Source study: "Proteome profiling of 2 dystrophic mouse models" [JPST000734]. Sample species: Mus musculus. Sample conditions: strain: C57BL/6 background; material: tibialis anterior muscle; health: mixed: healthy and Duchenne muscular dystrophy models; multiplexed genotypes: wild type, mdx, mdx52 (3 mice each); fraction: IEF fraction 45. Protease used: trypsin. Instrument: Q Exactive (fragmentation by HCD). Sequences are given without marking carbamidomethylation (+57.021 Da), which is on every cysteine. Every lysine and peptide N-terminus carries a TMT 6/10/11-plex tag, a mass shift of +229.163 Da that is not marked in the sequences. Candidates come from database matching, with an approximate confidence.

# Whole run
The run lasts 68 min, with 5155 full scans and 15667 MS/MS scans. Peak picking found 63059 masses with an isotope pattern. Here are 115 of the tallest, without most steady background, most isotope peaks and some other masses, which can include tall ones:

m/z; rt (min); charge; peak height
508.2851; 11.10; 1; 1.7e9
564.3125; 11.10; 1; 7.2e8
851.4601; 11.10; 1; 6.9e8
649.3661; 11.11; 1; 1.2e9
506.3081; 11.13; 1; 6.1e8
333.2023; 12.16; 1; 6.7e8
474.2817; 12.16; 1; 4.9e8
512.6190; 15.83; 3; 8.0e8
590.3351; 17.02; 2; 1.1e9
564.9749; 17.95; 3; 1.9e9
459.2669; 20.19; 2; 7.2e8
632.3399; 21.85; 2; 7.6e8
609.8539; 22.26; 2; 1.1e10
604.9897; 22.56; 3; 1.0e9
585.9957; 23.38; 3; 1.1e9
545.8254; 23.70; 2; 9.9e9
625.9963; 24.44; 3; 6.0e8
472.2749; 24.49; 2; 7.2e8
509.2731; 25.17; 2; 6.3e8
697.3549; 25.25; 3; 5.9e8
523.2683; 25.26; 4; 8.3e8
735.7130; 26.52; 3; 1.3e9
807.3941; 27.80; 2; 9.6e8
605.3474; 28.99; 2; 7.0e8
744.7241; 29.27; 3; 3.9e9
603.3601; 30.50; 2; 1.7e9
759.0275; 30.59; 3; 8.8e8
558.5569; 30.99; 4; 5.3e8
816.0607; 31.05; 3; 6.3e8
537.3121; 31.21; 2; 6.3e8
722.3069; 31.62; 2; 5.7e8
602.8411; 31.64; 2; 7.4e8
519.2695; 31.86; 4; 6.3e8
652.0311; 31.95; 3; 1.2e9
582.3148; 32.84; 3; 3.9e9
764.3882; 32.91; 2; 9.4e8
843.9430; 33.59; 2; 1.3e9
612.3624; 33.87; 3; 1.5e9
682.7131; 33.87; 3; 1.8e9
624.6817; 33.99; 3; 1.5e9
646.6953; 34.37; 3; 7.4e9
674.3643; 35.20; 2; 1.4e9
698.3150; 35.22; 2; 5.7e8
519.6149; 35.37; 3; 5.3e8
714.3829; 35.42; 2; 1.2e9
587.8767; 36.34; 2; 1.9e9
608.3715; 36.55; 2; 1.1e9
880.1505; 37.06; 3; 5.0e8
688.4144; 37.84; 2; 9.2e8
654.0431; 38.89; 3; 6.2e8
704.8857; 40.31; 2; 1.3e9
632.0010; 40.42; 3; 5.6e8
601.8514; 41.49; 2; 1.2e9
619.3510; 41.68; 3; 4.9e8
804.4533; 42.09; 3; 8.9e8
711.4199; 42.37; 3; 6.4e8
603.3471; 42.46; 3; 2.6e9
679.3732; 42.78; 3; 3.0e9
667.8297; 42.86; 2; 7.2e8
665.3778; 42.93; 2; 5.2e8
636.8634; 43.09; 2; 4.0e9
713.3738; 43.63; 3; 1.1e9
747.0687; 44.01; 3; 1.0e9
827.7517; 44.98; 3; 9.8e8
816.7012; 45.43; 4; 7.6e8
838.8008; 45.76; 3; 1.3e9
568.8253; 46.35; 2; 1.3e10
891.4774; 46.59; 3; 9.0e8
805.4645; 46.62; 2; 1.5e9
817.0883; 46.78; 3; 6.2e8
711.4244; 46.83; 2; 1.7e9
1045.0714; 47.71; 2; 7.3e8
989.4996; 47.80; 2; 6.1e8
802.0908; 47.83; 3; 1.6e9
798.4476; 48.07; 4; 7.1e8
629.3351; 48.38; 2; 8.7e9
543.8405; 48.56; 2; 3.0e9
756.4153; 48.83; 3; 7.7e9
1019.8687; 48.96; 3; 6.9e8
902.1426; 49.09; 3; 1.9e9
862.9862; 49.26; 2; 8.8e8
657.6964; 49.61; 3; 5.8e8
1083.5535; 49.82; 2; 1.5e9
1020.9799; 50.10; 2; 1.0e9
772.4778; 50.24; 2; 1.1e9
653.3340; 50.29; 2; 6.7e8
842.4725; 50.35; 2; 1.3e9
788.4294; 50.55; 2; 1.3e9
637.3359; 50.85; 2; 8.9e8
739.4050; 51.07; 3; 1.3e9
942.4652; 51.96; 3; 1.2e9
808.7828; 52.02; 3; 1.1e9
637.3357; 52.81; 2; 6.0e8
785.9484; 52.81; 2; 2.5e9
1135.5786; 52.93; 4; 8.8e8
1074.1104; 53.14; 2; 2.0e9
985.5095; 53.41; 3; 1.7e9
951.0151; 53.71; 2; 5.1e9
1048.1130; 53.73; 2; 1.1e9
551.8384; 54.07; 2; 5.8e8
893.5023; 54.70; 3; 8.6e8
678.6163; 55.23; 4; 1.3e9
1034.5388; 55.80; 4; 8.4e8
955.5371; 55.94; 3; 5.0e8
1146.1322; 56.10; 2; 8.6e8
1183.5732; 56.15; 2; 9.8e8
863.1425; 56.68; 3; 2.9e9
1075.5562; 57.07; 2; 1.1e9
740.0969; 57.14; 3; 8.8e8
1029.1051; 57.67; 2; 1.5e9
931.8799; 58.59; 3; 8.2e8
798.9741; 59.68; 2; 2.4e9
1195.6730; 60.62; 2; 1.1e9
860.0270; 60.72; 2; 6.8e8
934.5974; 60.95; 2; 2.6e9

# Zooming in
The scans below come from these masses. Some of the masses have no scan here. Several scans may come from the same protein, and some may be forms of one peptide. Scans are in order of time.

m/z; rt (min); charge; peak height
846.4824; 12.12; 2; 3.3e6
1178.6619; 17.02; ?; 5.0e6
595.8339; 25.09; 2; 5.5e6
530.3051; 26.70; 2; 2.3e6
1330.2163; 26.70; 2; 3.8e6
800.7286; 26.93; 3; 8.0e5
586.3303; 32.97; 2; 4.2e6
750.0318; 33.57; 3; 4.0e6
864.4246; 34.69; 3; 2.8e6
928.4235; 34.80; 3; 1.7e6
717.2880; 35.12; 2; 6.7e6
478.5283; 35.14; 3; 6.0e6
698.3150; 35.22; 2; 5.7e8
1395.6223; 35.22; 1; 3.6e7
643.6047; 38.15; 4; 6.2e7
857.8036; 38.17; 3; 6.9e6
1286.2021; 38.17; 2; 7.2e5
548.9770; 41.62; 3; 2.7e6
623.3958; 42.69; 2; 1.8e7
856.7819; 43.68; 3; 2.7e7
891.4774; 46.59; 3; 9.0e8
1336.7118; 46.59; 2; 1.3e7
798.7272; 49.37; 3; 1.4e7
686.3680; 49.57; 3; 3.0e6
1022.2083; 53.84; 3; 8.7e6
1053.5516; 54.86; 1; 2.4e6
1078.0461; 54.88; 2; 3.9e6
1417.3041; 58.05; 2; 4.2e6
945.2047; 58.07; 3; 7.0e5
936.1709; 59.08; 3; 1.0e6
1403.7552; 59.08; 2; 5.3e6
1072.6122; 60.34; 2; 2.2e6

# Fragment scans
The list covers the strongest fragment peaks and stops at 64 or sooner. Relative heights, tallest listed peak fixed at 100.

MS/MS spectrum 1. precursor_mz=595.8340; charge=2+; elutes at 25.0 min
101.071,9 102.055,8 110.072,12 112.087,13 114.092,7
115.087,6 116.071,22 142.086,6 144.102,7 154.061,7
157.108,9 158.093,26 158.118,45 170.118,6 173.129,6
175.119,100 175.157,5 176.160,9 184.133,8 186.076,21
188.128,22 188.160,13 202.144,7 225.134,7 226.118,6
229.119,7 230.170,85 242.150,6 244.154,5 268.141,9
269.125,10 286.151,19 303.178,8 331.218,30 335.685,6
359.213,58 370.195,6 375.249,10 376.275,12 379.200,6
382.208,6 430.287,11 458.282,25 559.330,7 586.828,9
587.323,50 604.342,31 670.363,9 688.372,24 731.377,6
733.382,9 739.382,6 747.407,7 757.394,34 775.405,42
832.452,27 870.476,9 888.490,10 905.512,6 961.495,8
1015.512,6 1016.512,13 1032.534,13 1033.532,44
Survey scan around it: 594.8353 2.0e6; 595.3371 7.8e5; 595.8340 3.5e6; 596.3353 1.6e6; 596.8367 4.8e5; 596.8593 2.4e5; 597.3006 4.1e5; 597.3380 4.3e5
What each peak is:
| m/z | ion |
|---|---|
| 175.119 | y(1) +R |
| 303.178 | y(2) +Q |
| 604.342 | y(5) +TSL |
| 733.382 | y(6) +E |
| 832.452 | y(7) +V |
| 359.213 | b(1) +E |
| 458.282 | b(2) +V |
| 587.323 | b(3) +E |
| 688.372 | b(4) +T |
| 775.405 | b(5) +S |
| 888.490 | b(6) +L |
| 157.108 | y(1)-H2O |
| 158.093 | y(1)-NH3 |
| 286.151 | y(2)-NH3 |
| 670.363 | b(4)-H2O |
| 757.394 | b(5)-H2O |
| 870.476 | b(6)-H2O |
| 331.218 | a(1) |
| 430.287 | a(2) |
| 559.330 | a(3) |
| 747.407 | a(5) |
| 586.828 | parent-H2O²⁺ |
| 229.119 | internal VE |
| 242.150 | internal LQ |
| 101.071 | imm Q |
| 102.055 | imm E |
| 112.087 | imm R-NH3 |
| 230.170 | cleaved tag |
Ranked matches:
1. EVETSLQR (high, 99%)
From: Utrophin (Utrn, E9Q6R7)

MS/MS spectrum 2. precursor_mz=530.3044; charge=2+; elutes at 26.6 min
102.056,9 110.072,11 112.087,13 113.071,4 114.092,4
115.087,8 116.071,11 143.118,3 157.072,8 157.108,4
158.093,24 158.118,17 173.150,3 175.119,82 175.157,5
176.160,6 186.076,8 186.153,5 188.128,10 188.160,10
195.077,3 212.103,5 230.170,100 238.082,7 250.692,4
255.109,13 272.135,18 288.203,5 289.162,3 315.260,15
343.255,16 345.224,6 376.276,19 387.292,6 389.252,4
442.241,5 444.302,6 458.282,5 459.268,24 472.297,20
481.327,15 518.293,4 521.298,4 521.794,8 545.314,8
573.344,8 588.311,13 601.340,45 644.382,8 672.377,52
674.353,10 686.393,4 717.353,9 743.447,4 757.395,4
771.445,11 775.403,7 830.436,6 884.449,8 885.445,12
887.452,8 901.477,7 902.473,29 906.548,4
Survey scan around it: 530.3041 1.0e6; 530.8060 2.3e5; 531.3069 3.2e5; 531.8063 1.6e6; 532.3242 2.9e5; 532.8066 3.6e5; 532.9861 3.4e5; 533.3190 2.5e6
What each peak is:
| m/z | ion |
|---|---|
| 175.119 | y(1) +R |
| 289.162 | y(2) +N |
| 459.268 | y(4) +AV |
| 588.311 | y(5) +E |
| 717.353 | y(6) +E |
| 343.255 | b(1) +L |
| 472.297 | b(2) +E |
| 601.340 | b(3) +E |
| 672.377 | b(4) +A |
| 771.445 | b(5) +V |
| 157.108 | y(1)-H2O |
| 158.093 | y(1)-NH3 |
| 272.135 | y(2)-NH3 |
| 442.241 | y(4)-NH3 |
| 315.260 | a(1) |
| 444.302 | a(2) |
| 573.344 | a(3) |
| 644.382 | a(4) |
| 743.447 | a(5) |
| 521.298 | parent-H2O²⁺ |
| 521.794 | parent-NH3²⁺ |
| 102.056 | imm E |
| 112.087 | imm R-NH3 |
| 230.170 | cleaved tag |
Ranked matches:
1. LEEAVNR (high, 99%)
From: Telomeric repeat-binding factor 2 (Terf2, O35144)

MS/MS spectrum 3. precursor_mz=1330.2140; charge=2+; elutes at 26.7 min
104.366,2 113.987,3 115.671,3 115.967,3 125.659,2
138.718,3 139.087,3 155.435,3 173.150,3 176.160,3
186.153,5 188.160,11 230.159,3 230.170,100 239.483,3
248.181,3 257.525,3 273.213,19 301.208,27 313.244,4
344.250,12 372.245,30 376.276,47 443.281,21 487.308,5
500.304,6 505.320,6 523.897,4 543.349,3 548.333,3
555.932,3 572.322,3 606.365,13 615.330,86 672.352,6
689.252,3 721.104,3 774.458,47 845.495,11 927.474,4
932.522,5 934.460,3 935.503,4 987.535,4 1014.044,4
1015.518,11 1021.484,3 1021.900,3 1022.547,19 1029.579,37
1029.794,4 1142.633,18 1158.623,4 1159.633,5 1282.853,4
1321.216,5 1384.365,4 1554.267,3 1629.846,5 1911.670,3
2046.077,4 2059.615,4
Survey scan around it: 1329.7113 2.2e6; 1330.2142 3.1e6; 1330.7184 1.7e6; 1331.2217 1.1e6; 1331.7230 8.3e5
What each peak is:
| m/z | ion |
|---|---|
| 376.276 | y(1) +K |
| 505.320 | y(2) +E |
| 606.365 | y(3) +T |
| 774.458 | y(5) +PA |
| 845.495 | y(6) +A |
| 932.522 | y(7) +S |
| 1029.579 | y(8) +P |
| 1158.623 | y(9) +E |
| 1022.547 | y(16)²⁺ |
| 301.208 | b(1) +A |
| 372.245 | b(2) +A |
| 443.281 | b(3) +A |
| 500.304 | b(4) +G |
| 615.330 | b(5) +D |
| 672.352 | b(6) +G |
| 927.474 | b(9) +PSA |
| 1629.846 | b(13) |
| 487.308 | y(2)-H2O |
| 1014.044 | y(16)-NH3²⁺ |
| 273.213 | a(1) |
| 344.250 | a(2) |
| 230.170 | cleaved tag |
| 1159.633 | y(9) M+1 |
Ranked matches:
1. AAAGDGPSASEKEPSAPATEK at M+1 (high, 99%)
From: Myosin light chain kinase 2, skeletal/cardiac muscle (Mylk2, Q8VCR8)

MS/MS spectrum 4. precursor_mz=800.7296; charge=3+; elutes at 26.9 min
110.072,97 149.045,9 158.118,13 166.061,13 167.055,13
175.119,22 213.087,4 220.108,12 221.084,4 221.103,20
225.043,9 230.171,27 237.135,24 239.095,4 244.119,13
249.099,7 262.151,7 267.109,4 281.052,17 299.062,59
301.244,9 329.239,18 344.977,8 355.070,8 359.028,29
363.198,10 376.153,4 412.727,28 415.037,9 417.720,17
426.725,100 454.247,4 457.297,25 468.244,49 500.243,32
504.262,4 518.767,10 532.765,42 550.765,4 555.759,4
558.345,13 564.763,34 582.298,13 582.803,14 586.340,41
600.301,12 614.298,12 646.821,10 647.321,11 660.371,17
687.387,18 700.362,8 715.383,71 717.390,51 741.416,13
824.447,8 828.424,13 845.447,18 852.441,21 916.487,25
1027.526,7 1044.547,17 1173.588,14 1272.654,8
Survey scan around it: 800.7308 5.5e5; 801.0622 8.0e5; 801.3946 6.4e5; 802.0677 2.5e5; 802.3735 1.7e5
What each peak is:
| m/z | ion |
|---|---|
| 175.119 | y(1) +R |
| 262.151 | y(2) +S |
| 363.198 | y(3) +T |
| 660.371 | y(6) +PSL |
| 717.390 | y(7) +G |
| 845.447 | y(8) +Q |
| 916.487 | y(9) +A |
| 1044.547 | y(10) +Q |
| 1173.588 | y(11) +E |
| 1272.654 | y(12) +V |
| 329.239 | b(1) +V |
| 457.297 | b(2) +Q |
| 586.340 | b(3) +E |
| 715.383 | b(4) +E |
| 852.441 | b(5) +H |
| 426.725 | b(5)²⁺ |
| 500.243 | b(6)²⁺ +M(+15.99) |
| 564.763 | b(7)²⁺ +E |
| 614.298 | b(8)²⁺ +V |
| 700.362 | y(7)-NH3 |
| 828.424 | y(8)-NH3 |
| 1027.526 | y(10)-NH3 |
| 417.720 | b(5)-H2O²⁺ |
| 555.759 | b(7)-H2O²⁺ |
| 301.244 | a(1) |
| 558.345 | a(3) |
| 687.387 | a(4) |
| 824.447 | a(5) |
| 249.099 | internal EH-H2O |
| 267.109 | internal EH |
| 376.153 | internal M(+15.99)EV |
| 110.072 | imm H |
| 230.171 | cleaved tag |
Ranked matches:
1. VQEEHM(+15.99)EVEQAQGPSLTSR (high, 99%)
From: HSPB1-associated protein 1 (Hspbap1, Q8BK58)

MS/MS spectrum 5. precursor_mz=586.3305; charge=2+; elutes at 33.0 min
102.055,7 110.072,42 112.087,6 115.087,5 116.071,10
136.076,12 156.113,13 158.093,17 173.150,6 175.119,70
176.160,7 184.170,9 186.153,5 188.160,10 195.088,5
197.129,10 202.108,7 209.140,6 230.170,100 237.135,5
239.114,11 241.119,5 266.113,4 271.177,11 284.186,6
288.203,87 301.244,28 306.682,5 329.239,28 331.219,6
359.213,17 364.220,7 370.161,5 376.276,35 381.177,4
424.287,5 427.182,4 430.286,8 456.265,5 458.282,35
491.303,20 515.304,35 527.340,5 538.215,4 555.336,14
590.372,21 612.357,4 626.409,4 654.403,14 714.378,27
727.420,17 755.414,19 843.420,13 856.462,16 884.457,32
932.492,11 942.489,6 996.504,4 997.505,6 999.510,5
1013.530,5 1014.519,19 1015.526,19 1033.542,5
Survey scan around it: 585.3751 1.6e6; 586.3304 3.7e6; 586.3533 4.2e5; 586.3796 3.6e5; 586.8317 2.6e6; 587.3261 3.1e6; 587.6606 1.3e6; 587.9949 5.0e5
What each peak is:
| m/z | ion |
|---|---|
| 175.119 | y(1) +R |
| 288.203 | y(2) +I |
| 714.378 | y(6) |
| 843.420 | y(7) +E |
| 329.239 | b(1) +V |
| 458.282 | b(2) +E |
| 515.304 | b(3) +G |
| 612.357 | b(4) +P |
| 755.414 | b(5) +E(+14.02) |
| 884.457 | b(6) +E |
| 158.093 | y(1)-NH3 |
| 271.177 | y(2)-NH3 |
| 301.244 | a(1) |
| 430.286 | a(2) |
| 727.420 | a(5) |
| 856.462 | a(6) |
| 241.119 | internal PE(+14.02) |
| 370.161 | internal PE(+14.02)E |
| 427.182 | internal EGPE(+14.02) |
| 102.055 | imm E |
| 112.087 | imm R-NH3 |
| 230.170 | cleaved tag |
Ranked matches:
1. VEGPE(+14.02)EIR (fairly high, 85%)
2. VEGPEE(+14.02)IR (very low, 5%)
From: Citramalyl-CoA lyase, mitochondrial (Clybl, Q8R4N0)

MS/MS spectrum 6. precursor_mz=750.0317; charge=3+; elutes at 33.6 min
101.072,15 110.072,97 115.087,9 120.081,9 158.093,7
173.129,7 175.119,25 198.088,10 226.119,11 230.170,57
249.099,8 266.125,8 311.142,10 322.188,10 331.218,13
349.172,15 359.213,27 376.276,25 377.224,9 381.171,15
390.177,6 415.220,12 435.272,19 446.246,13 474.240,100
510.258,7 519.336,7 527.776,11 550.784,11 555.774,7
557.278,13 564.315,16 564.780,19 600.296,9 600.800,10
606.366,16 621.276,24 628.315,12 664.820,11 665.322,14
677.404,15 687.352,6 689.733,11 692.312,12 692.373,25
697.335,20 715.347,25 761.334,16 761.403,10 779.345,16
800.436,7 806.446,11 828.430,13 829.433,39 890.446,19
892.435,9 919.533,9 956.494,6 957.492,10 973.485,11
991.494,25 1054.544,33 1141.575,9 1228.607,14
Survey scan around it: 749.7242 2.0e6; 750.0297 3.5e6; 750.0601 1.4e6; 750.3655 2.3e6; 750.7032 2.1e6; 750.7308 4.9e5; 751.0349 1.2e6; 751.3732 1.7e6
What each peak is:
| m/z | ion |
|---|---|
| 175.119 | y(1) +R |
| 322.188 | y(2) +F |
| 435.272 | y(3) +L |
| 564.315 | y(4) +E |
| 692.373 | y(5) +Q |
| 829.433 | y(6) +H |
| 415.220 | y(6)²⁺ |
| 957.492 | y(7) +Q |
| 1054.544 | y(8) +P |
| 527.776 | y(8)²⁺ |
| 1141.575 | y(9) +S |
| 1228.607 | y(10) +S |
| 359.213 | b(1) +E |
| 474.240 | b(2) +N(+0.98) |
| 621.276 | b(3) +M(+15.99) |
| 692.312 | b(4) +A |
| 779.345 | b(5) +S |
| 892.435 | b(6) +L |
| 158.093 | y(1)-NH3 |
| 557.278 | b(3)-CH4SO |
| 628.315 | b(4)-CH4SO |
| 715.347 | b(5)-CH4SO |
| 761.334 | b(5)-H2O |
| 828.430 | b(6)-CH4SO |
| 956.494 | b(7)-CH4SO |
| 331.218 | a(1) |
| 446.246 | a(2) |
| 226.119 | internal PQ |
| 266.125 | internal QH |
| 101.072 | imm Q |
| 110.072 | imm H |
| 120.081 | imm F |
| 230.170 | cleaved tag |
Ranked matches:
1. EN(+0.98)M(+15.99)ASLQSSPQHQELFR (high, 99%)
From: Very long-chain specific acyl-CoA dehydrogenase, mitochondrial (Acadvl, P50544)

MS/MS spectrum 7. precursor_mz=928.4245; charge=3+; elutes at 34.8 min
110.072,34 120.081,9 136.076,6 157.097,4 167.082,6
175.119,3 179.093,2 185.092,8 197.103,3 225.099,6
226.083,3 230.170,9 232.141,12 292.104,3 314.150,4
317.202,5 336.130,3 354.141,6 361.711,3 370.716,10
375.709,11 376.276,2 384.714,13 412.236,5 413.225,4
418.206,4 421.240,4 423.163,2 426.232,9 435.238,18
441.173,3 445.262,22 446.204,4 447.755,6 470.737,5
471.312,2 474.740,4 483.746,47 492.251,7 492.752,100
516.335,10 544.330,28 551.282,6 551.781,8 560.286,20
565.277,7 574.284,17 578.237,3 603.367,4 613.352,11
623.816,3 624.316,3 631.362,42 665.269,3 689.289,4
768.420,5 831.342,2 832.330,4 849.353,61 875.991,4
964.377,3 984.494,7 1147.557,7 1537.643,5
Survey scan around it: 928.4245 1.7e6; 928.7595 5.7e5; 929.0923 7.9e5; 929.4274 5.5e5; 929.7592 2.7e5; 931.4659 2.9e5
What each peak is:
| m/z | ion |
|---|---|
| 175.119 | y(1) +R |
| 232.141 | y(2) +G |
| 418.206 | y(4) +GE |
| 578.237 | y(5) +C |
| 665.269 | y(6) +S |
| 849.353 | y(8) +PS |
| 964.377 | y(9) +D |
| 1537.643 | y(14) |
| 317.202 | b(1) +S |
| 445.262 | b(2) +Q |
| 544.330 | b(3) +V |
| 631.362 | b(4) +S |
| 768.420 | b(5) +H |
| 384.714 | b(5)²⁺ |
| 435.238 | b(6)²⁺ +T |
| 984.494 | b(7) +D |
| 492.752 | b(7)²⁺ |
| 1147.557 | b(8) +Y |
| 574.284 | b(8)²⁺ |
| 623.816 | b(9)²⁺ +V |
| 831.342 | y(8)-H2O |
| 832.330 | y(8)-NH3 |
| 613.352 | b(4)-H2O |
| 375.709 | b(5)-H2O²⁺ |
| 426.232 | b(6)-H2O²⁺ |
| 483.746 | b(7)-H2O²⁺ |
| 565.277 | b(8)-H2O²⁺ |
| 516.335 | a(3) |
| 603.367 | a(4) |
| 157.097 | internal PS-CO |
| 167.082 | internal PS-H2O |
| 185.092 | internal PS |
| 197.103 | internal SH-CO |
| 225.099 | internal SH |
| 336.130 | internal HTD-H2O |
| 354.141 | internal HTD |
| 441.173 | internal SHTD |
| 446.204 | internal PSFN |
| 689.289 | internal PSFNQD |
| 110.072 | imm H |
| 120.081 | imm F |
| 136.076 | imm Y |
| 230.170 | cleaved tag |
| 624.316 | b(9)²⁺ M+1 |
Ranked matches:
1. SQVSHTDYVPSFNQDPSSCGEGR (high, 99%)
From: U5 small nuclear ribonucleoprotein TSSC4 (Tssc4, Q9JHE7)

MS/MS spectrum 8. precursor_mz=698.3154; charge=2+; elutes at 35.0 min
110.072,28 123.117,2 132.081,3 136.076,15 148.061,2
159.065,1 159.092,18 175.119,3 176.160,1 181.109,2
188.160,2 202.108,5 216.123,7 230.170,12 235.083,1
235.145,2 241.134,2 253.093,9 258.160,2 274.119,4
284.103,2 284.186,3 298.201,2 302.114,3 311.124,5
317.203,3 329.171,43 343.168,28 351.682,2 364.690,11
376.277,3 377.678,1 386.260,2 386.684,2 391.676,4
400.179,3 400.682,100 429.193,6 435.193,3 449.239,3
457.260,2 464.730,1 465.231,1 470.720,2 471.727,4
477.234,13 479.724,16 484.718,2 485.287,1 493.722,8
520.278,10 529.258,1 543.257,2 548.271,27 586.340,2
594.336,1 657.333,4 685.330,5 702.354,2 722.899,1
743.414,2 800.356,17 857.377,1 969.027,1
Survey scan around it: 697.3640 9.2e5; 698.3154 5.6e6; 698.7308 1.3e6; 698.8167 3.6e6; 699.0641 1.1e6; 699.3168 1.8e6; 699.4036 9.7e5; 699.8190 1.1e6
What each peak is:
| m/z | ion |
|---|---|
| 148.061 | y(1) +E |
| 311.124 | y(2) +Y |
| 317.203 | b(1) +S |
| 477.234 | b(2) +C |
| 548.271 | b(3) +A |
| 685.330 | b(4) +H |
| 343.168 | b(4)²⁺ |
| 800.356 | b(5) +D |
| 400.682 | b(5)²⁺ |
| 493.722 | b(6)²⁺ +W |
| 543.257 | b(7)²⁺ +V |
| 391.676 | b(5)-H2O²⁺ |
| 484.718 | b(6)-H2O²⁺ |
| 449.239 | a(2) |
| 520.278 | a(3) |
| 657.333 | a(4) |
| 253.093 | internal HD |
| 274.119 | internal DW-CO |
| 302.114 | internal DW |
| 110.072 | imm H |
| 136.076 | imm Y |
| 159.092 | imm W |
| 230.170 | cleaved tag |
Ranked matches:
1. SCAHDWVYE (high, 99%)
From: Nucleoside diphosphate kinase (Nme1nme2, E9PZF0)

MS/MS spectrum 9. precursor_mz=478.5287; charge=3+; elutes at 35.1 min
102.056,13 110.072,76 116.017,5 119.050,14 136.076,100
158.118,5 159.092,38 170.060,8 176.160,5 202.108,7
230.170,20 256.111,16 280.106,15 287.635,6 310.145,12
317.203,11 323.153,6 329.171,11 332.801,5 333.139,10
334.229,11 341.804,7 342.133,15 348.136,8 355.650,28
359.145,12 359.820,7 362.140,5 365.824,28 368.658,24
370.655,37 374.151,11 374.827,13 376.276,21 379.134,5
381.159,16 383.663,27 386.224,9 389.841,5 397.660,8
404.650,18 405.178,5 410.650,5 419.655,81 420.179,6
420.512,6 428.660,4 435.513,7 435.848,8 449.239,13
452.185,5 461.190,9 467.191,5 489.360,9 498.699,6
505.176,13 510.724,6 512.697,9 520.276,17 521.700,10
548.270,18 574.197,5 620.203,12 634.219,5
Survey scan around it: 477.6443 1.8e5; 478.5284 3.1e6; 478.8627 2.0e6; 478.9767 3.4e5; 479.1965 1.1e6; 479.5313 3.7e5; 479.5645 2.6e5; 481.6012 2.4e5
Compared with scan 8, this peptide measures about 37.95 Da heavier. Recurring here: scan 8's b(1) and b(3). Moved by the same mass, divided by the ion's charge: scan 8's b(5)²⁺ to 419.655, b(6)²⁺ to 512.697.
What each peak is:
| m/z | ion |
|---|---|
| 317.203 | b(1) +S |
| 548.270 | b(3) +CA |
| 419.655 | b(5)²⁺ +HD(+37.95) |
| 512.697 | b(6)²⁺ +W |
| 410.650 | b(5)-H2O²⁺ |
| 449.239 | a(2) |
| 520.276 | a(3) |
| 102.056 | imm E |
| 110.072 | imm H |
| 136.076 | imm Y |
| 159.092 | imm W |
| 230.170 | cleaved tag |
Ranked matches:
1. SCAHDWVYE and a calcium ion in place of two protons (+37.947 Da), position not fixed by the fragments (medium, 75%)
2. anything else (very low, 25%)
From: Nucleoside diphosphate kinase (Nme1nme2, E9PZF0), if the peptide is right

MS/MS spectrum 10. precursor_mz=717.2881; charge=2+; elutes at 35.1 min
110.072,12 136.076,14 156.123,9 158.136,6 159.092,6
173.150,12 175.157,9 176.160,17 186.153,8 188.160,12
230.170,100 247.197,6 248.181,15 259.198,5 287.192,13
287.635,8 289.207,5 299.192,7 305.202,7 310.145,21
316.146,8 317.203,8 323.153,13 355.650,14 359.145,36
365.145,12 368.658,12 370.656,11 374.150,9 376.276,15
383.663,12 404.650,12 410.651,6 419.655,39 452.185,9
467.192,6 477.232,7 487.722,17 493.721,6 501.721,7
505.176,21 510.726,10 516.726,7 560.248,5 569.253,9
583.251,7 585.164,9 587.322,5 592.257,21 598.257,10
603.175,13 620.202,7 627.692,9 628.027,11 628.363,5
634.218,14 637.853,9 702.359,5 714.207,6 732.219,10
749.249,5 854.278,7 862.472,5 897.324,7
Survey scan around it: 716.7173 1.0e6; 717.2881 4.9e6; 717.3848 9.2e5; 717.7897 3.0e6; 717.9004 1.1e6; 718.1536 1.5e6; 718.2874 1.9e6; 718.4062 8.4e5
What each peak is:
| m/z | ion |
|---|---|
| 634.218 | y(4) |
| 749.249 | y(5) +D |
| 317.203 | b(1) +S |
| 477.232 | b(2) +C |
| 493.721 | b(6)²⁺ |
| 289.207 | a(1) |
| 110.072 | imm H |
| 136.076 | imm Y |
| 159.092 | imm W |
| 230.170 | cleaved tag |
Ranked matches:
1. SCAHDWVYE with a calcium ion in place of two protons (+37.947 Da); the site is not settled (low, 40%)
2. anything else (low, 60%)
From: Nucleoside diphosphate kinase (Nme1nme2, E9PZF0), if the peptide is right

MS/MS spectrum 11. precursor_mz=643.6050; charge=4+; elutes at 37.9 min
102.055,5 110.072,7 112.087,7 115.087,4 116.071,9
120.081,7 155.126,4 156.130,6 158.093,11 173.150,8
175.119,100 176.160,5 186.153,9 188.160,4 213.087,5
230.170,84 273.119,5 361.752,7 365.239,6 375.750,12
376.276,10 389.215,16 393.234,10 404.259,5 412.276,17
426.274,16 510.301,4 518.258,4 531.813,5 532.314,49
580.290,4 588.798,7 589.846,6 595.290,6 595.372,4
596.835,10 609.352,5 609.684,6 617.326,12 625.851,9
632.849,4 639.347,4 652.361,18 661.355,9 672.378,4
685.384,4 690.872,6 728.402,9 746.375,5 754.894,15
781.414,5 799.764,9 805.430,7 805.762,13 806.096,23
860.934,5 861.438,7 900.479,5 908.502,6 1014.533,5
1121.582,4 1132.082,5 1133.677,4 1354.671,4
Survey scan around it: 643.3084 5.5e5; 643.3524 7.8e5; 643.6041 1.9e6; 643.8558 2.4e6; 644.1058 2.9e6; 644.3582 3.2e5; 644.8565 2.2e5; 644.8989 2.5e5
What each peak is:
| m/z | ion |
|---|---|
| 175.119 | y(1) +R |
| 389.215 | y(3) +VD |
| 518.258 | y(4) +E |
| 617.326 | y(5) +V |
| 746.375 | y(6) +E |
| 625.851 | y(8)²⁺ +FK |
| 754.894 | y(10)²⁺ +EE |
| 860.934 | y(12)²⁺ +PD |
| 393.234 | b(1) +Y |
| 375.750 | b(2)²⁺ +K |
| 426.274 | b(3)²⁺ +T |
| 532.314 | b(5)²⁺ +PD |
| 596.835 | b(6)²⁺ +E |
| 661.355 | b(7)²⁺ +E |
| 609.352 | b(9)³⁺ +FK |
| 652.361 | b(10)³⁺ +E |
| 685.384 | b(11)³⁺ +V |
| 728.402 | b(12)³⁺ +E |
| 799.764 | b(14)³⁺ +VD |
| 158.093 | y(1)-NH3 |
| 273.119 | y(2)-NH3 |
| 365.239 | a(1) |
| 639.347 | parent-NH3⁴⁺ |
| 213.087 | internal PD |
| 102.055 | imm E |
| 112.087 | imm R-NH3 |
| 120.081 | imm F |
| 230.170 | cleaved tag |
| 609.684 | b(9)³⁺ M+1 |
| 861.438 | y(12)²⁺ M+1 |
Ranked matches:
1. YKTPDEEFKEVEVDR (high, 99%)
From: Collagen alpha-1(XII) chain (Col12a1, Q60847)

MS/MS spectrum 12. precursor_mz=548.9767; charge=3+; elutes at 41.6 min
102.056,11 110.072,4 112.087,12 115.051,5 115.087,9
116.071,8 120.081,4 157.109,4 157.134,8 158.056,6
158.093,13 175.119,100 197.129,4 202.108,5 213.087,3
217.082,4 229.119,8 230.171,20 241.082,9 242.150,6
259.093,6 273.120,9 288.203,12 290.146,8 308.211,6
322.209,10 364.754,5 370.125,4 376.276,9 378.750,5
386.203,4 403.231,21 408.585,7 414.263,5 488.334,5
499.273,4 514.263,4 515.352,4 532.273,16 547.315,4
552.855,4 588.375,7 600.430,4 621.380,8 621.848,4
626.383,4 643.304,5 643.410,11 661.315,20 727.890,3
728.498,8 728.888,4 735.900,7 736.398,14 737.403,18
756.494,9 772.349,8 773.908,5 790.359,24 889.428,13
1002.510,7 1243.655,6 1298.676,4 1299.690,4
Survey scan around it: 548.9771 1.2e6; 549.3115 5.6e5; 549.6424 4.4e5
What each peak is: no ion series assigned
Ranked matches: not identified

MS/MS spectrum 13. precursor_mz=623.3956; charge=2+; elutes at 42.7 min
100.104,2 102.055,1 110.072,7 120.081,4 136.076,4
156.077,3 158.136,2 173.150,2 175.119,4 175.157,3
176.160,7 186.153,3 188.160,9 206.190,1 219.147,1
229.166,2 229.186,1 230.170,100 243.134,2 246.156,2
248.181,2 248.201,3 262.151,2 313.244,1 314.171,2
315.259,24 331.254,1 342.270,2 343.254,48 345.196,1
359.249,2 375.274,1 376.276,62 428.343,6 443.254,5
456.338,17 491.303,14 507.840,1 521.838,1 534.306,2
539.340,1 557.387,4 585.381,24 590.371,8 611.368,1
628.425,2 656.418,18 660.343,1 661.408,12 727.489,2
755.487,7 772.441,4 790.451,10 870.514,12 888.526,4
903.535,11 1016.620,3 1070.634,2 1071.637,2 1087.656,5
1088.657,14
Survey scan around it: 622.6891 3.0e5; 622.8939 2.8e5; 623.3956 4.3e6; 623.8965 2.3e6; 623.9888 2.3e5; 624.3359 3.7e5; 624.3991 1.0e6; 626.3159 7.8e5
What each peak is:
| m/z | ion |
|---|---|
| 376.276 | y(1) +K |
| 491.303 | y(2) +D |
| 590.371 | y(3) +V |
| 661.408 | y(4) +A |
| 790.451 | y(5) +E |
| 903.535 | y(6) +I |
| 343.254 | b(1) +L |
| 456.338 | b(2) +I |
| 585.381 | b(3) +E |
| 656.418 | b(4) +A |
| 755.487 | b(5) +V |
| 870.514 | b(6) +D |
| 359.249 | y(1)-NH3 |
| 772.441 | y(5)-H2O |
| 315.259 | a(1) |
| 428.343 | a(2) |
| 557.387 | a(3) |
| 628.425 | a(4) |
| 727.489 | a(5) |
| 243.134 | internal IE |
| 314.171 | internal IEA |
| 102.055 | imm E |
| 230.170 | cleaved tag |
Ranked matches:
1. LIEAVDK (high, 99%)
From: Adhesion G protein-coupled receptor E5 (Adgre5, Q9Z0M6)

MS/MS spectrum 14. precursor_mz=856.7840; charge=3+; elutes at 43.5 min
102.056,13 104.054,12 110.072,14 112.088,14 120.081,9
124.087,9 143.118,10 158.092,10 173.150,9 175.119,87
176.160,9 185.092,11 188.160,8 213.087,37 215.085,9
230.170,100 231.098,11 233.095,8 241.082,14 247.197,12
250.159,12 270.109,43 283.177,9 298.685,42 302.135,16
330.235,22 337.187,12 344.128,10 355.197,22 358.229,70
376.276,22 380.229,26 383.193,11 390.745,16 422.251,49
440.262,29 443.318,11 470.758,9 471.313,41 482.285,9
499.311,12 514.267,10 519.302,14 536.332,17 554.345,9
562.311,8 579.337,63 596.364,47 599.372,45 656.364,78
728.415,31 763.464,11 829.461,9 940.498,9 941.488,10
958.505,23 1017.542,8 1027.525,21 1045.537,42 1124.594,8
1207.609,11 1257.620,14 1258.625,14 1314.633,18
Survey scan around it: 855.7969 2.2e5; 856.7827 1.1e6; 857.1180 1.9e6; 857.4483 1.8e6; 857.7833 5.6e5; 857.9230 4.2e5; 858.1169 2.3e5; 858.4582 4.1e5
What each peak is:
| m/z | ion |
|---|---|
| 175.119 | y(1) +R |
| 499.311 | y(4) +PAR |
| 250.159 | y(4)²⁺ |
| 596.364 | y(5) +P |
| 298.685 | y(5)²⁺ |
| 390.745 | y(7)²⁺ +AL |
| 656.364 | y(12)²⁺ |
| 358.229 | b(1) +Q |
| 471.313 | b(2) +L |
| 599.372 | b(3) +Q |
| 728.415 | b(4) +E |
| 958.505 | b(6) +ET |
| 1045.537 | b(7) +S |
| 1257.620 | b(9) +PD |
| 1314.633 | b(10) +G |
| 158.092 | y(1)-NH3 |
| 482.285 | y(4)-NH3 |
| 579.337 | y(5)-NH3 |
| 763.464 | y(7)-NH3 |
| 562.311 | y(10)-H2O²⁺ |
| 940.498 | b(6)-H2O |
| 941.488 | b(6)-NH3 |
| 1027.525 | b(7)-H2O |
| 330.235 | a(1) |
| 443.318 | a(2) |
| 1017.542 | a(7) |
| 185.092 | internal SP |
| 213.087 | internal PD |
| 215.085 | internal MT-H2O |
| 231.098 | internal ET |
| 233.095 | internal MT |
| 270.109 | internal PDG |
| 302.135 | internal TEA |
| 383.193 | internal PDGI |
| 422.251 | internal PPAR |
| 102.056 | imm E |
| 104.054 | imm M |
| 112.088 | imm R-NH3 |
| 230.170 | cleaved tag |
| 1258.625 | b(9) M+1 |
Ranked matches:
1. QLQEETSPDGIMTEALPPARR (high, 99%)
From: NADH dehydrogenase [ubiquinone] 1 beta subcomplex subunit 9 (Ndufb9, Q9CQJ8)

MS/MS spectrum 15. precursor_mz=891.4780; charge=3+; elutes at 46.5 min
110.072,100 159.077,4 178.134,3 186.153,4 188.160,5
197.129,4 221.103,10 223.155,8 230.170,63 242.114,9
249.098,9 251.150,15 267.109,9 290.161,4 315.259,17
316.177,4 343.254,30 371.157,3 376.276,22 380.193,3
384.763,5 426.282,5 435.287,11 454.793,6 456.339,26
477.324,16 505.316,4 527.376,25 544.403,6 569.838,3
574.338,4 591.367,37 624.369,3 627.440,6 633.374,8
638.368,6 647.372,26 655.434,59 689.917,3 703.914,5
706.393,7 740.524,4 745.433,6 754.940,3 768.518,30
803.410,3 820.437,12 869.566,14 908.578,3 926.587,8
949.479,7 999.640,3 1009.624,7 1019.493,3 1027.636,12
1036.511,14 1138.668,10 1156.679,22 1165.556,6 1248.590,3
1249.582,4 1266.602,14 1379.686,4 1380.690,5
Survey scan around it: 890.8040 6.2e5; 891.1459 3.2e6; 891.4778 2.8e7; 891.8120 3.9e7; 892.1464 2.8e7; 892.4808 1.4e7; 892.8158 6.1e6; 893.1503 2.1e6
What each peak is:
| m/z | ion |
|---|---|
| 376.276 | y(1) +K |
| 477.324 | y(2) +T |
| 591.367 | y(3) +N |
| 706.393 | y(4) +D |
| 820.437 | y(5) +N |
| 949.479 | y(6) +E |
| 1036.511 | y(7) +S |
| 1165.556 | y(8) +E |
| 1266.602 | y(9) +T |
| 1379.686 | y(10) +L |
| 343.254 | b(1) +I |
| 456.339 | b(2) +L |
| 527.376 | b(3) +A |
| 655.434 | b(4) +Q |
| 768.518 | b(5) +I |
| 869.566 | b(6) +T |
| 926.587 | b(7) +G |
| 1027.636 | b(8) +T |
| 1156.679 | b(9) +E |
| 647.372 | b(10)²⁺ +H |
| 703.914 | b(11)²⁺ +L |
| 574.338 | y(3)-NH3 |
| 803.410 | y(5)-NH3 |
| 1019.493 | y(7)-NH3 |
| 1248.590 | y(9)-H2O |
| 1249.582 | y(9)-NH3 |
| 908.578 | b(7)-H2O |
| 1009.624 | b(8)-H2O |
| 1138.668 | b(9)-H2O |
| 638.368 | b(10)-H2O²⁺ |
| 745.433 | b(12)-H2O²⁺ |
| 315.259 | a(1) |
| 627.440 | a(4) |
| 740.524 | a(5) |
| 999.640 | a(8) |
| 159.077 | internal TG |
| 223.155 | internal HL-CO |
| 249.098 | internal EH-H2O |
| 251.150 | internal HL |
| 267.109 | internal EH |
| 380.193 | internal EHL |
| 110.072 | imm H |
| 230.170 | cleaved tag |
| 1380.690 | y(10) M+1 |
Ranked matches:
1. ILAQITGTEHLTESENDNTK (high, 99%)
From: PDZ and LIM domain protein 5 (Pdlim5, Q8CI51)

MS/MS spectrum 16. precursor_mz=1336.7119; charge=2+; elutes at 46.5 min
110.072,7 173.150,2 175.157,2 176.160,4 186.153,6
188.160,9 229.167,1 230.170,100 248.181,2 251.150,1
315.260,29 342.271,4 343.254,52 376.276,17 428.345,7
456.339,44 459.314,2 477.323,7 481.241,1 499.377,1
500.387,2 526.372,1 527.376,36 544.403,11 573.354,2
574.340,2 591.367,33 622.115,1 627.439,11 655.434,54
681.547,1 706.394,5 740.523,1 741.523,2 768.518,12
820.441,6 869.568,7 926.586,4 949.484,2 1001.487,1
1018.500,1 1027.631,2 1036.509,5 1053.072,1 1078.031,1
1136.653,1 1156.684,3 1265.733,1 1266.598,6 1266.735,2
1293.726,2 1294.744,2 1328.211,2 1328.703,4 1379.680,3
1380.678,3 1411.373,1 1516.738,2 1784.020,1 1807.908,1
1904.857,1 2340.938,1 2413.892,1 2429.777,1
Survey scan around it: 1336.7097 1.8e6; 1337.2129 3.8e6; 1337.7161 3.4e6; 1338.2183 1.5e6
The same neutral mass as scan 15, in a different charge state and at about the same time. The peaks in common include that scan's y(2), y(3), y(4), y(5), y(6), y(7), y(9) and y(10).
What each peak is:
| m/z | ion |
|---|---|
| 376.276 | y(1) +K |
| 477.323 | y(2) +T |
| 591.367 | y(3) +N |
| 706.394 | y(4) +D |
| 820.441 | y(5) +N |
| 949.484 | y(6) +E |
| 1036.509 | y(7) +S |
| 1266.598 | y(9) +TE |
| 1379.680 | y(10) +L |
| 1516.738 | y(11) +H |
| 343.254 | b(1) +I |
| 456.339 | b(2) +L |
| 527.376 | b(3) +A |
| 655.434 | b(4) +Q |
| 768.518 | b(5) +I |
| 869.568 | b(6) +T |
| 926.586 | b(7) +G |
| 1027.631 | b(8) +T |
| 1156.684 | b(9) +E |
| 1293.726 | b(10) +H |
| 459.314 | y(2)-H2O |
| 573.354 | y(3)-H2O |
| 574.340 | y(3)-NH3 |
| 1018.500 | y(7)-H2O |
| 315.260 | a(1) |
| 428.345 | a(2) |
| 499.377 | a(3) |
| 627.439 | a(4) |
| 740.523 | a(5) |
| 1328.211 | parent-NH3²⁺ |
| 251.150 | internal HL |
| 481.241 | internal TEHL |
| 110.072 | imm H |
| 230.170 | cleaved tag |
| 1328.703 | parent-NH3²⁺ M+1 |
| 1380.678 | y(10) M+1 |
Ranked matches:
1. ILAQITGTEHLTESENDNTK (high, 99%)
From: PDZ and LIM domain protein 5 (Pdlim5, Q8CI51)

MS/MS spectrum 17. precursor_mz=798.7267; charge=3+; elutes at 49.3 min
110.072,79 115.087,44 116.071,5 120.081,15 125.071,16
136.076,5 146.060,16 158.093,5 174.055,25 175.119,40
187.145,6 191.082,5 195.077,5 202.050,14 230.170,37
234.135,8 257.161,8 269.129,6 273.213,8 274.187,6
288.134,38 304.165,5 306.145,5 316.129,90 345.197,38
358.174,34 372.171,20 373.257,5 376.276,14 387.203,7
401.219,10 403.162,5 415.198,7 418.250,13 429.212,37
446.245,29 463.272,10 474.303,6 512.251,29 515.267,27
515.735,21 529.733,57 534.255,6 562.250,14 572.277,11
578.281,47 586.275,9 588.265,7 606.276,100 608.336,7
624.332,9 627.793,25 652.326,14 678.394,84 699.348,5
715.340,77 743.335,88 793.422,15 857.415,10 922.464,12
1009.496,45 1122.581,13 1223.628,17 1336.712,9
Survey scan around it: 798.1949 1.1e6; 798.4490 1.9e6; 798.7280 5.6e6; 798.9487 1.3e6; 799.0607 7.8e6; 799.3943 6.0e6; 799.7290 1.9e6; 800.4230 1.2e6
What each peak is:
| m/z | ion |
|---|---|
| 175.119 | y(1) +R |
| 274.187 | y(2) +V |
| 373.257 | y(3) +V |
| 474.303 | y(4) +T |
| 678.394 | y(6) +GF |
| 793.422 | y(7) +D |
| 922.464 | y(8) +E |
| 1009.496 | y(9) +S |
| 1122.581 | y(10) +I |
| 1223.628 | y(11) +T |
| 1336.712 | y(12) +L |
| 345.197 | b(1) +D |
| 446.245 | b(2) +T |
| 606.276 | b(3) +C |
| 743.335 | b(4) +H |
| 372.171 | b(4)²⁺ |
| 529.733 | b(6)²⁺ +PW(+31.99) |
| 586.275 | b(7)²⁺ +L |
| 158.093 | y(1)-NH3 |
| 257.161 | y(2)-NH3 |
| 588.265 | b(3)-H2O |
| 627.793 | b(8)-H2O²⁺ |
| 418.250 | a(2) |
| 578.281 | a(3) |
| 715.340 | a(4) |
| 288.134 | internal PW(+31.99)-CO |
| 306.145 | internal GFT |
| 316.129 | internal PW(+31.99) |
| 429.212 | internal PW(+31.99)L |
| 110.072 | imm H |
| 120.081 | imm F |
| 230.170 | cleaved tag |
Ranked matches:
1. DTCHPW(+31.99)LTISEDGFTVVR (fairly high, 90%)
From: Fibronectin type III and SPRY domain-containing protein 2 (Fsd2, Q8BZ52)

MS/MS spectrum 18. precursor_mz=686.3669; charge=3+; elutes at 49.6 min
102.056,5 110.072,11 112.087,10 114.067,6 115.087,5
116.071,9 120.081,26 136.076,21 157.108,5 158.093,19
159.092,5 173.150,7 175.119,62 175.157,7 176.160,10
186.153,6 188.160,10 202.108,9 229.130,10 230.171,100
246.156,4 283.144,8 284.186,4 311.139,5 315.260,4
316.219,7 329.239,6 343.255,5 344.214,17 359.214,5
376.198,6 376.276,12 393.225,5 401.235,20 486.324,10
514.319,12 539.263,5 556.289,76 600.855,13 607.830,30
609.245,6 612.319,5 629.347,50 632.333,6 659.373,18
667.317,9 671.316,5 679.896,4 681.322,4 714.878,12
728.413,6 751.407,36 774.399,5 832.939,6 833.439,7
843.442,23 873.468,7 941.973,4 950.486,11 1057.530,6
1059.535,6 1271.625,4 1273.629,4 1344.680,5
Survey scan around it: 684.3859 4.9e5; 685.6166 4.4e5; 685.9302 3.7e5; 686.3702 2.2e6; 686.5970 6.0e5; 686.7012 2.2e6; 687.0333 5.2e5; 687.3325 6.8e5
What each peak is:
| m/z | ion |
|---|---|
| 175.119 | y(1) +R |
| 246.156 | y(2) +A |
| 393.225 | y(3) +F |
| 556.289 | y(4) +Y |
| 671.316 | y(5) +D |
| 607.830 | y(7)²⁺ +KW |
| 714.878 | y(9)²⁺ +VD |
| 344.214 | b(1) +N |
| 401.235 | b(2) +G |
| 514.319 | b(3) +I |
| 629.347 | b(4) +D |
| 728.413 | b(5) +V |
| 843.442 | b(6) +D |
| 600.855 | b(7)²⁺ +K |
| 751.407 | b(9)²⁺ +WD |
| 832.939 | b(10)²⁺ +Y |
| 157.108 | y(1)-H2O |
| 158.093 | y(1)-NH3 |
| 229.130 | y(2)-NH3 |
| 376.198 | y(3)-NH3 |
| 539.263 | y(4)-NH3 |
| 612.319 | b(4)-NH3 |
| 316.219 | a(1) |
| 486.324 | a(3) |
| 283.144 | internal YF-CO |
| 311.139 | internal YF |
| 659.373 | internal DKW |
| 774.399 | internal DKWD |
| 112.087 | imm R-NH3 |
| 120.081 | imm F |
| 136.076 | imm Y |
| 159.092 | imm W |
| 230.171 | cleaved tag |
| 833.439 | b(10)²⁺ M+1 |
Ranked matches:
1. NGIDVDKWDYFAR (high, 99%)
From: Deoxynucleoside triphosphate triphosphohydrolase SAMHD1 (Samhd1, Q60710)

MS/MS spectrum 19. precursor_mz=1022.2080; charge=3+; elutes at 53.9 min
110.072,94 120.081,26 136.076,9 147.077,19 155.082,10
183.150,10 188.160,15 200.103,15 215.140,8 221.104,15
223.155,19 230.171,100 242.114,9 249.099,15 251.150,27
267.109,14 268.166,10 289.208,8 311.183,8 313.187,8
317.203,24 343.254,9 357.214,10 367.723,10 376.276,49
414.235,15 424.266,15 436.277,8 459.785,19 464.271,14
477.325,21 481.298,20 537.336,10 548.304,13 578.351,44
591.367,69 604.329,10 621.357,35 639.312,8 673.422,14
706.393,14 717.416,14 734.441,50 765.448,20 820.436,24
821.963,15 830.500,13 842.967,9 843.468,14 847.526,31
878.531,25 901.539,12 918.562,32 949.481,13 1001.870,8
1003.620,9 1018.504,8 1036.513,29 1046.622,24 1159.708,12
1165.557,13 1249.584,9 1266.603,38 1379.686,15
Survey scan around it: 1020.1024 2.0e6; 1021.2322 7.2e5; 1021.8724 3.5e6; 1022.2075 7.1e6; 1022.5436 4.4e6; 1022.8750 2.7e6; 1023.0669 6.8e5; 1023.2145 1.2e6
What each peak is:
| m/z | ion |
|---|---|
| 376.276 | y(1) +K |
| 477.325 | y(2) +T |
| 591.367 | y(3) +N |
| 706.393 | y(4) +D |
| 820.436 | y(5) +N |
| 949.481 | y(6) +E |
| 1036.513 | y(7) +S |
| 1165.557 | y(8) +E |
| 1266.603 | y(9) +T |
| 1379.686 | y(10) +L |
| 317.203 | b(1) +S |
| 464.271 | b(2) +F |
| 1046.622 | b(7) |
| 1159.708 | b(8) +I |
| 842.967 | b(13)²⁺ |
| 1018.504 | y(7)-H2O |
| 1249.584 | y(9)-NH3 |
| 289.208 | a(1) |
| 436.277 | a(2) |
| 110.072 | imm H |
| 120.081 | imm F |
| 230.171 | cleaved tag |
| 843.468 | b(13)²⁺ M+1 |
Ranked matches:
1. SFRILAQ(+0.98)ITGTEHLTESENDNTK at M+1 (fairly high, 90%)
From: PDZ and LIM domain protein 5 (Pdlim5, Q8CI51)

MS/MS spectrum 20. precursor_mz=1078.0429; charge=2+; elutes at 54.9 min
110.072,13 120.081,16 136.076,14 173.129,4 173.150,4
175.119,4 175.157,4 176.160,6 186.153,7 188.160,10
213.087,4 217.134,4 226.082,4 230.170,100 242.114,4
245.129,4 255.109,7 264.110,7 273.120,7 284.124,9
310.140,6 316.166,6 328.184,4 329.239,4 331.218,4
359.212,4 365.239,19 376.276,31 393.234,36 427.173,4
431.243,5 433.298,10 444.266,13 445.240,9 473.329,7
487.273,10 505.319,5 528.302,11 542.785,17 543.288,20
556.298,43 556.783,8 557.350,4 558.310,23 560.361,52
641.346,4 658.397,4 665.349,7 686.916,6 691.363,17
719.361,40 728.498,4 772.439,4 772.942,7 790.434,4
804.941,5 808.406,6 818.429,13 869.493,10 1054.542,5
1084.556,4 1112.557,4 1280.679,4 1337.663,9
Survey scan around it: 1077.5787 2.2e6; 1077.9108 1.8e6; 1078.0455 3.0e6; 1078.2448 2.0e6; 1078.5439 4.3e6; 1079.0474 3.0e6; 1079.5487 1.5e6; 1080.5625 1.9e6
What each peak is:
| m/z | ion |
|---|---|
| 376.276 | y(1) +K |
| 505.319 | y(2) +E |
| 665.349 | y(3) +C |
| 808.406 | y(4) +E(+14.02) |
| 1054.542 | y(6) +FV |
| 1337.663 | y(9) +PAD |
| 393.234 | b(1) +Y |
| 556.298 | b(2) +Y |
| 719.361 | b(3) +Y |
| 818.429 | b(4) +V |
| 365.239 | a(1) |
| 528.302 | a(2) |
| 691.363 | a(3) |
| 790.434 | a(4) |
| 284.124 | internal PAD |
| 120.081 | imm F |
| 136.076 | imm Y |
| 230.170 | cleaved tag |
Ranked matches:
1. YYYVPADFVE(+14.02)CEK (fairly high, 90%)
From: Phosphorylase b kinase regulatory subunit beta (Phkb, Q7TSH2)

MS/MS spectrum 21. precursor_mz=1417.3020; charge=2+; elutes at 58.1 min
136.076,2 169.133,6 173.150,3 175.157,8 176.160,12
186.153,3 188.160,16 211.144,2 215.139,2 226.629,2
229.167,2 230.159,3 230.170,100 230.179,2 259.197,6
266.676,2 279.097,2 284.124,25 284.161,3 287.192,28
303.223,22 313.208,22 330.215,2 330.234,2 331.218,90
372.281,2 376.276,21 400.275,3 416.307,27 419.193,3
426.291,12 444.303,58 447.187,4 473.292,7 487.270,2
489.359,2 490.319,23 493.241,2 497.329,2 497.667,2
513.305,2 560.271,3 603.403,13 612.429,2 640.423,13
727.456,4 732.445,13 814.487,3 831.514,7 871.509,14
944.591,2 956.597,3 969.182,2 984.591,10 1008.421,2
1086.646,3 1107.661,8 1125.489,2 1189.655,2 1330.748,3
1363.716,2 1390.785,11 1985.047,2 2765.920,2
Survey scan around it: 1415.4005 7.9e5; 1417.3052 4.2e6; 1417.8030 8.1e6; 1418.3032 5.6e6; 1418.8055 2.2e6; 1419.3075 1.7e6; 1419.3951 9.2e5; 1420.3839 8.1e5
What each peak is:
| m/z | ion |
|---|---|
| 376.276 | y(1) +K |
| 490.319 | y(2) +N |
| 603.403 | y(3) +I |
| 732.445 | y(4) +E |
| 831.514 | y(5) +V |
| 944.591 | y(6) +L |
| 1107.661 | y(7) +Y |
| 1390.785 | y(10) +PAD |
| 331.218 | b(1) +T |
| 444.303 | b(2) +I |
| 640.423 | b(4) +PV |
| 727.456 | b(5) +S |
| 814.487 | b(6) +S |
| 871.509 | b(7) +G |
| 984.591 | b(8) +I |
| 1330.748 | b(12) |
| 473.292 | y(2)-NH3 |
| 426.291 | b(2)-H2O |
| 303.223 | a(1) |
| 416.307 | a(2) |
| 612.429 | a(4) |
| 956.597 | a(8) |
| 211.144 | internal IP |
| 215.139 | internal IT |
| 279.097 | internal DY |
| 284.124 | internal PAD |
| 284.161 | internal PVS |
| 447.187 | internal PADY |
| 560.271 | internal PADYL |
| 136.076 | imm Y |
| 230.170 | cleaved tag |
Ranked matches:
1. TIPVSSGITSSALPADYLVEINK (high, 99%)
From: Utrophin (Utrn, E9Q6R7)

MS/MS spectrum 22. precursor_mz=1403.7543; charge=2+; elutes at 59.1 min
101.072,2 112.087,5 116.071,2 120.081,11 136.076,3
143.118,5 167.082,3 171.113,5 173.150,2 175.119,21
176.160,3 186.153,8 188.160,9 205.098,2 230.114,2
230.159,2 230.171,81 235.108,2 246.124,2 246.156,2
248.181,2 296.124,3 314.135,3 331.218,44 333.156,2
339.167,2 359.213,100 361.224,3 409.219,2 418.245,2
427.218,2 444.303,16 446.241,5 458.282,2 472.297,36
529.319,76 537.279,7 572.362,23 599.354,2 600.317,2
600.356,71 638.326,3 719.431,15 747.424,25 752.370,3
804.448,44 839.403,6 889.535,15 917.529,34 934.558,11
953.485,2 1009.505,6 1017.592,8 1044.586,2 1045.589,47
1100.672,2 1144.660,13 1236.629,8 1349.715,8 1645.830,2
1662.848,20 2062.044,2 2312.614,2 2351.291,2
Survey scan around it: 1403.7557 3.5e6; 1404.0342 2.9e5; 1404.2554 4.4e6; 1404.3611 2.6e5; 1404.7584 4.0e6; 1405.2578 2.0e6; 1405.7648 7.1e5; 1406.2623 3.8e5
What each peak is:
| m/z | ion |
|---|---|
| 175.119 | y(1) +R |
| 246.156 | y(2) +A |
| 409.219 | y(3) +Y |
| 537.279 | y(4) +Q |
| 638.326 | y(5) +T |
| 752.370 | y(6) +N |
| 839.403 | y(7) +S |
| 1009.505 | y(9) +GL |
| 1236.629 | y(12) +GGL |
| 1349.715 | y(13) +L |
| 1662.848 | y(16) +PSE |
| 359.213 | b(1) +E |
| 472.297 | b(2) +L |
| 529.319 | b(3) +G |
| 600.356 | b(4) +A |
| 747.424 | b(5) +F |
| 804.448 | b(6) +G |
| 917.529 | b(7) +L |
| 1045.589 | b(8) +Q |
| 1144.660 | b(9) +V |
| 1645.830 | y(16)-NH3 |
| 331.218 | a(1) |
| 444.303 | a(2) |
| 572.362 | a(4) |
| 719.431 | a(5) |
| 889.535 | a(7) |
| 1017.592 | a(8) |
| 143.118 | internal LG-CO |
| 171.113 | internal LG |
| 205.098 | internal FG |
| 230.114 | internal TQ |
| 235.108 | internal YA |
| 296.124 | internal PSE-H2O |
| 314.135 | internal PSE |
| 333.156 | internal GAFG |
| 427.218 | internal PSEL |
| 446.241 | internal FGLQ |
| 101.072 | imm Q |
| 112.087 | imm R-NH3 |
| 120.081 | imm F |
| 136.076 | imm Y |
| 230.171 | cleaved tag |
Ranked matches:
1. ELGAFGLQVPSELGGLGLSNTQYAR (high, 99%)
From: Very long-chain specific acyl-CoA dehydrogenase, mitochondrial (Acadvl, P50544)

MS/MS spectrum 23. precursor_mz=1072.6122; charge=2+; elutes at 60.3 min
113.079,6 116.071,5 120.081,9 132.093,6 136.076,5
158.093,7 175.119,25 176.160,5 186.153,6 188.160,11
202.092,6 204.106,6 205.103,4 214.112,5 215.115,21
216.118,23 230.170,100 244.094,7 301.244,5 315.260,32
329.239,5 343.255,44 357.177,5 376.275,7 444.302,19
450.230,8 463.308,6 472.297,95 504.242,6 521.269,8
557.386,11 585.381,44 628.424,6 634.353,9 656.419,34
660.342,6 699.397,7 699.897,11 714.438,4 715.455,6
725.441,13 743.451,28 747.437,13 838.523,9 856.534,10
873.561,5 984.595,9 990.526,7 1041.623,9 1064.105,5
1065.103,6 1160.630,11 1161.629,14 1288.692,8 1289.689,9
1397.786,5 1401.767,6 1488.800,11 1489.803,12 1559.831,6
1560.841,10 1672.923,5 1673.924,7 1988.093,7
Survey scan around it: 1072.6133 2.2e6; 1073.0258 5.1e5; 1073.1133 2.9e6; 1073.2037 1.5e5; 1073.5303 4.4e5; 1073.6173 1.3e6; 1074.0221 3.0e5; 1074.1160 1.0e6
What each peak is:
| m/z | ion |
|---|---|
| 175.119 | y(1) +R |
| 450.230 | y(4) +SST |
| 521.269 | y(5) +A |
| 634.353 | y(6) +L |
| 747.437 | y(7) +I |
| 990.526 | y(9) +NE |
| 1160.630 | y(11) +GL |
| 1288.692 | y(12) +Q |
| 1401.767 | y(13) +L |
| 1488.800 | y(14) +S |
| 1559.831 | y(15) +A |
| 1672.923 | y(16) +L |
| 343.255 | b(1) +L |
| 472.297 | b(2) +E |
| 585.381 | b(3) +L |
| 656.419 | b(4) +A |
| 743.451 | b(5) +S |
| 856.534 | b(6) +L |
| 984.595 | b(7) +Q |
| 1041.623 | b(8) +G |
| 1397.786 | b(11) +LNE |
| 158.093 | y(1)-NH3 |
| 504.242 | y(5)-NH3 |
| 725.441 | b(5)-H2O |
| 838.523 | b(6)-H2O |
| 315.260 | a(1) |
| 444.302 | a(2) |
| 557.386 | a(3) |
| 628.424 | a(4) |
| 715.455 | a(5) |
| 1064.105 | parent-NH3²⁺ |
| 244.094 | internal NE |
| 357.177 | internal LNE |
| 230.170 | cleaved tag |
| 1161.629 | y(11) M+1 |
| 1289.689 | y(12) M+1 |
| 1489.803 | y(14) M+1 |
| 1560.841 | y(15) M+1 |
| 1673.924 | y(16) M+1 |
Ranked matches:
1. LELASLQGLNEILASSTR (high, 99%)
From: DnaJ homolog subfamily C member 2 (Dnajc2, P54103)

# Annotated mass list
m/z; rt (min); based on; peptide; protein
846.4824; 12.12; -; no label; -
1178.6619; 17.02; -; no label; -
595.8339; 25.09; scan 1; EVETSLQR; Utrn
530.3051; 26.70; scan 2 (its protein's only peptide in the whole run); LEEAVNR; Terf2 (rests on one peptide)
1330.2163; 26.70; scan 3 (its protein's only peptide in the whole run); AAAGDGPSASEKEPSAPATEK at M+1; Mylk2 (rests on one peptide)
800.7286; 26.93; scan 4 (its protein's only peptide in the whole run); VQEEHM(+15.99)EVEQAQGPSLTSR; Hspbap1 (rests on one peptide)
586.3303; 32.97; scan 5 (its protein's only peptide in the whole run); VEGPE(+14.02)EIR (site uncertain); Clybl (rests on one peptide)
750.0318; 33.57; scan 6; EN(+0.98)M(+15.99)ASLQSSPQHQELFR; Acadvl
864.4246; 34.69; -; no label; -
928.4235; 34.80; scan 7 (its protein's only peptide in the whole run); SQVSHTDYVPSFNQDPSSCGEGR; Tssc4 (rests on one peptide)
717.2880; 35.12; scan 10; SCAHDWVYE with a calcium ion in place of two protons (+37.947 Da); the site is not settled (only a guess); Nme1nme2, if the peptide is right
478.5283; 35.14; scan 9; SCAHDWVYE with a calcium ion in place of two protons (+37.947 Da); the site is not settled (uncertain); Nme1nme2, if the peptide is right
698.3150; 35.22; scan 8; SCAHDWVYE; Nme1nme2
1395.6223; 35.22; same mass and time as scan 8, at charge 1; SCAHDWVYE; Nme1nme2
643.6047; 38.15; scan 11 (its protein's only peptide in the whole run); YKTPDEEFKEVEVDR; Col12a1 (rests on one peptide)
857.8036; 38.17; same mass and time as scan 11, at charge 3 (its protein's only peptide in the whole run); YKTPDEEFKEVEVDR; Col12a1 (rests on one peptide)
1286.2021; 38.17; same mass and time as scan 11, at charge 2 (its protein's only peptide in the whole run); YKTPDEEFKEVEVDR; Col12a1 (rests on one peptide)
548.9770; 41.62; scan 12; no label; -
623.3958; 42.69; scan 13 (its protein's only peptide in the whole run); LIEAVDK; Adgre5 (rests on one peptide)
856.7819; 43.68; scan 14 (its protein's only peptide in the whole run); QLQEETSPDGIMTEALPPARR; Ndufb9 (rests on one peptide)
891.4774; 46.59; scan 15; ILAQITGTEHLTESENDNTK; Pdlim5
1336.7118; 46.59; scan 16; ILAQITGTEHLTESENDNTK; Pdlim5
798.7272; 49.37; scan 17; DTCHPW(+31.99)LTISEDGFTVVR; Fsd2
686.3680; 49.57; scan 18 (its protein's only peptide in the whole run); NGIDVDKWDYFAR; Samhd1 (rests on one peptide)
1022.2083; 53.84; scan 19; SFRILAQ(+0.98)ITGTEHLTESENDNTK at M+1; Pdlim5
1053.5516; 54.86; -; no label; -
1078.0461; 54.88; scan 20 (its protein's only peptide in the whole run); YYYVPADFVE(+14.02)CEK; Phkb (rests on one peptide)
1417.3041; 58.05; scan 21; TIPVSSGITSSALPADYLVEINK; Utrn
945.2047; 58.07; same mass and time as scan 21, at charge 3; TIPVSSGITSSALPADYLVEINK; Utrn
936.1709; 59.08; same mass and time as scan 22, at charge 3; ELGAFGLQVPSELGGLGLSNTQYAR; Acadvl
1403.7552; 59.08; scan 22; ELGAFGLQVPSELGGLGLSNTQYAR; Acadvl
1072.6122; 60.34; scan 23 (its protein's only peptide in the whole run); LELASLQGLNEILASSTR; Dnajc2 (rests on one peptide)

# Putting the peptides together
- Scans 1 and 21: 2 peptides of Utrophin (Utrn, E9Q6R7). These scans cover residues 1078-1085 and 1856-1878 of its 3430 residues.
- Scans 6 and 22: 2 peptides of Very long-chain specific acyl-CoA dehydrogenase, mitochondrial (Acadvl, P50544). These scans cover residues 139-163 and 617-633 of its 656 residues.
- Scans 15, 16 and 19: 2 peptides of PDZ and LIM domain protein 5 (Pdlim5, Q8CI51). These scans cover residues 282-304 of its 591 residues.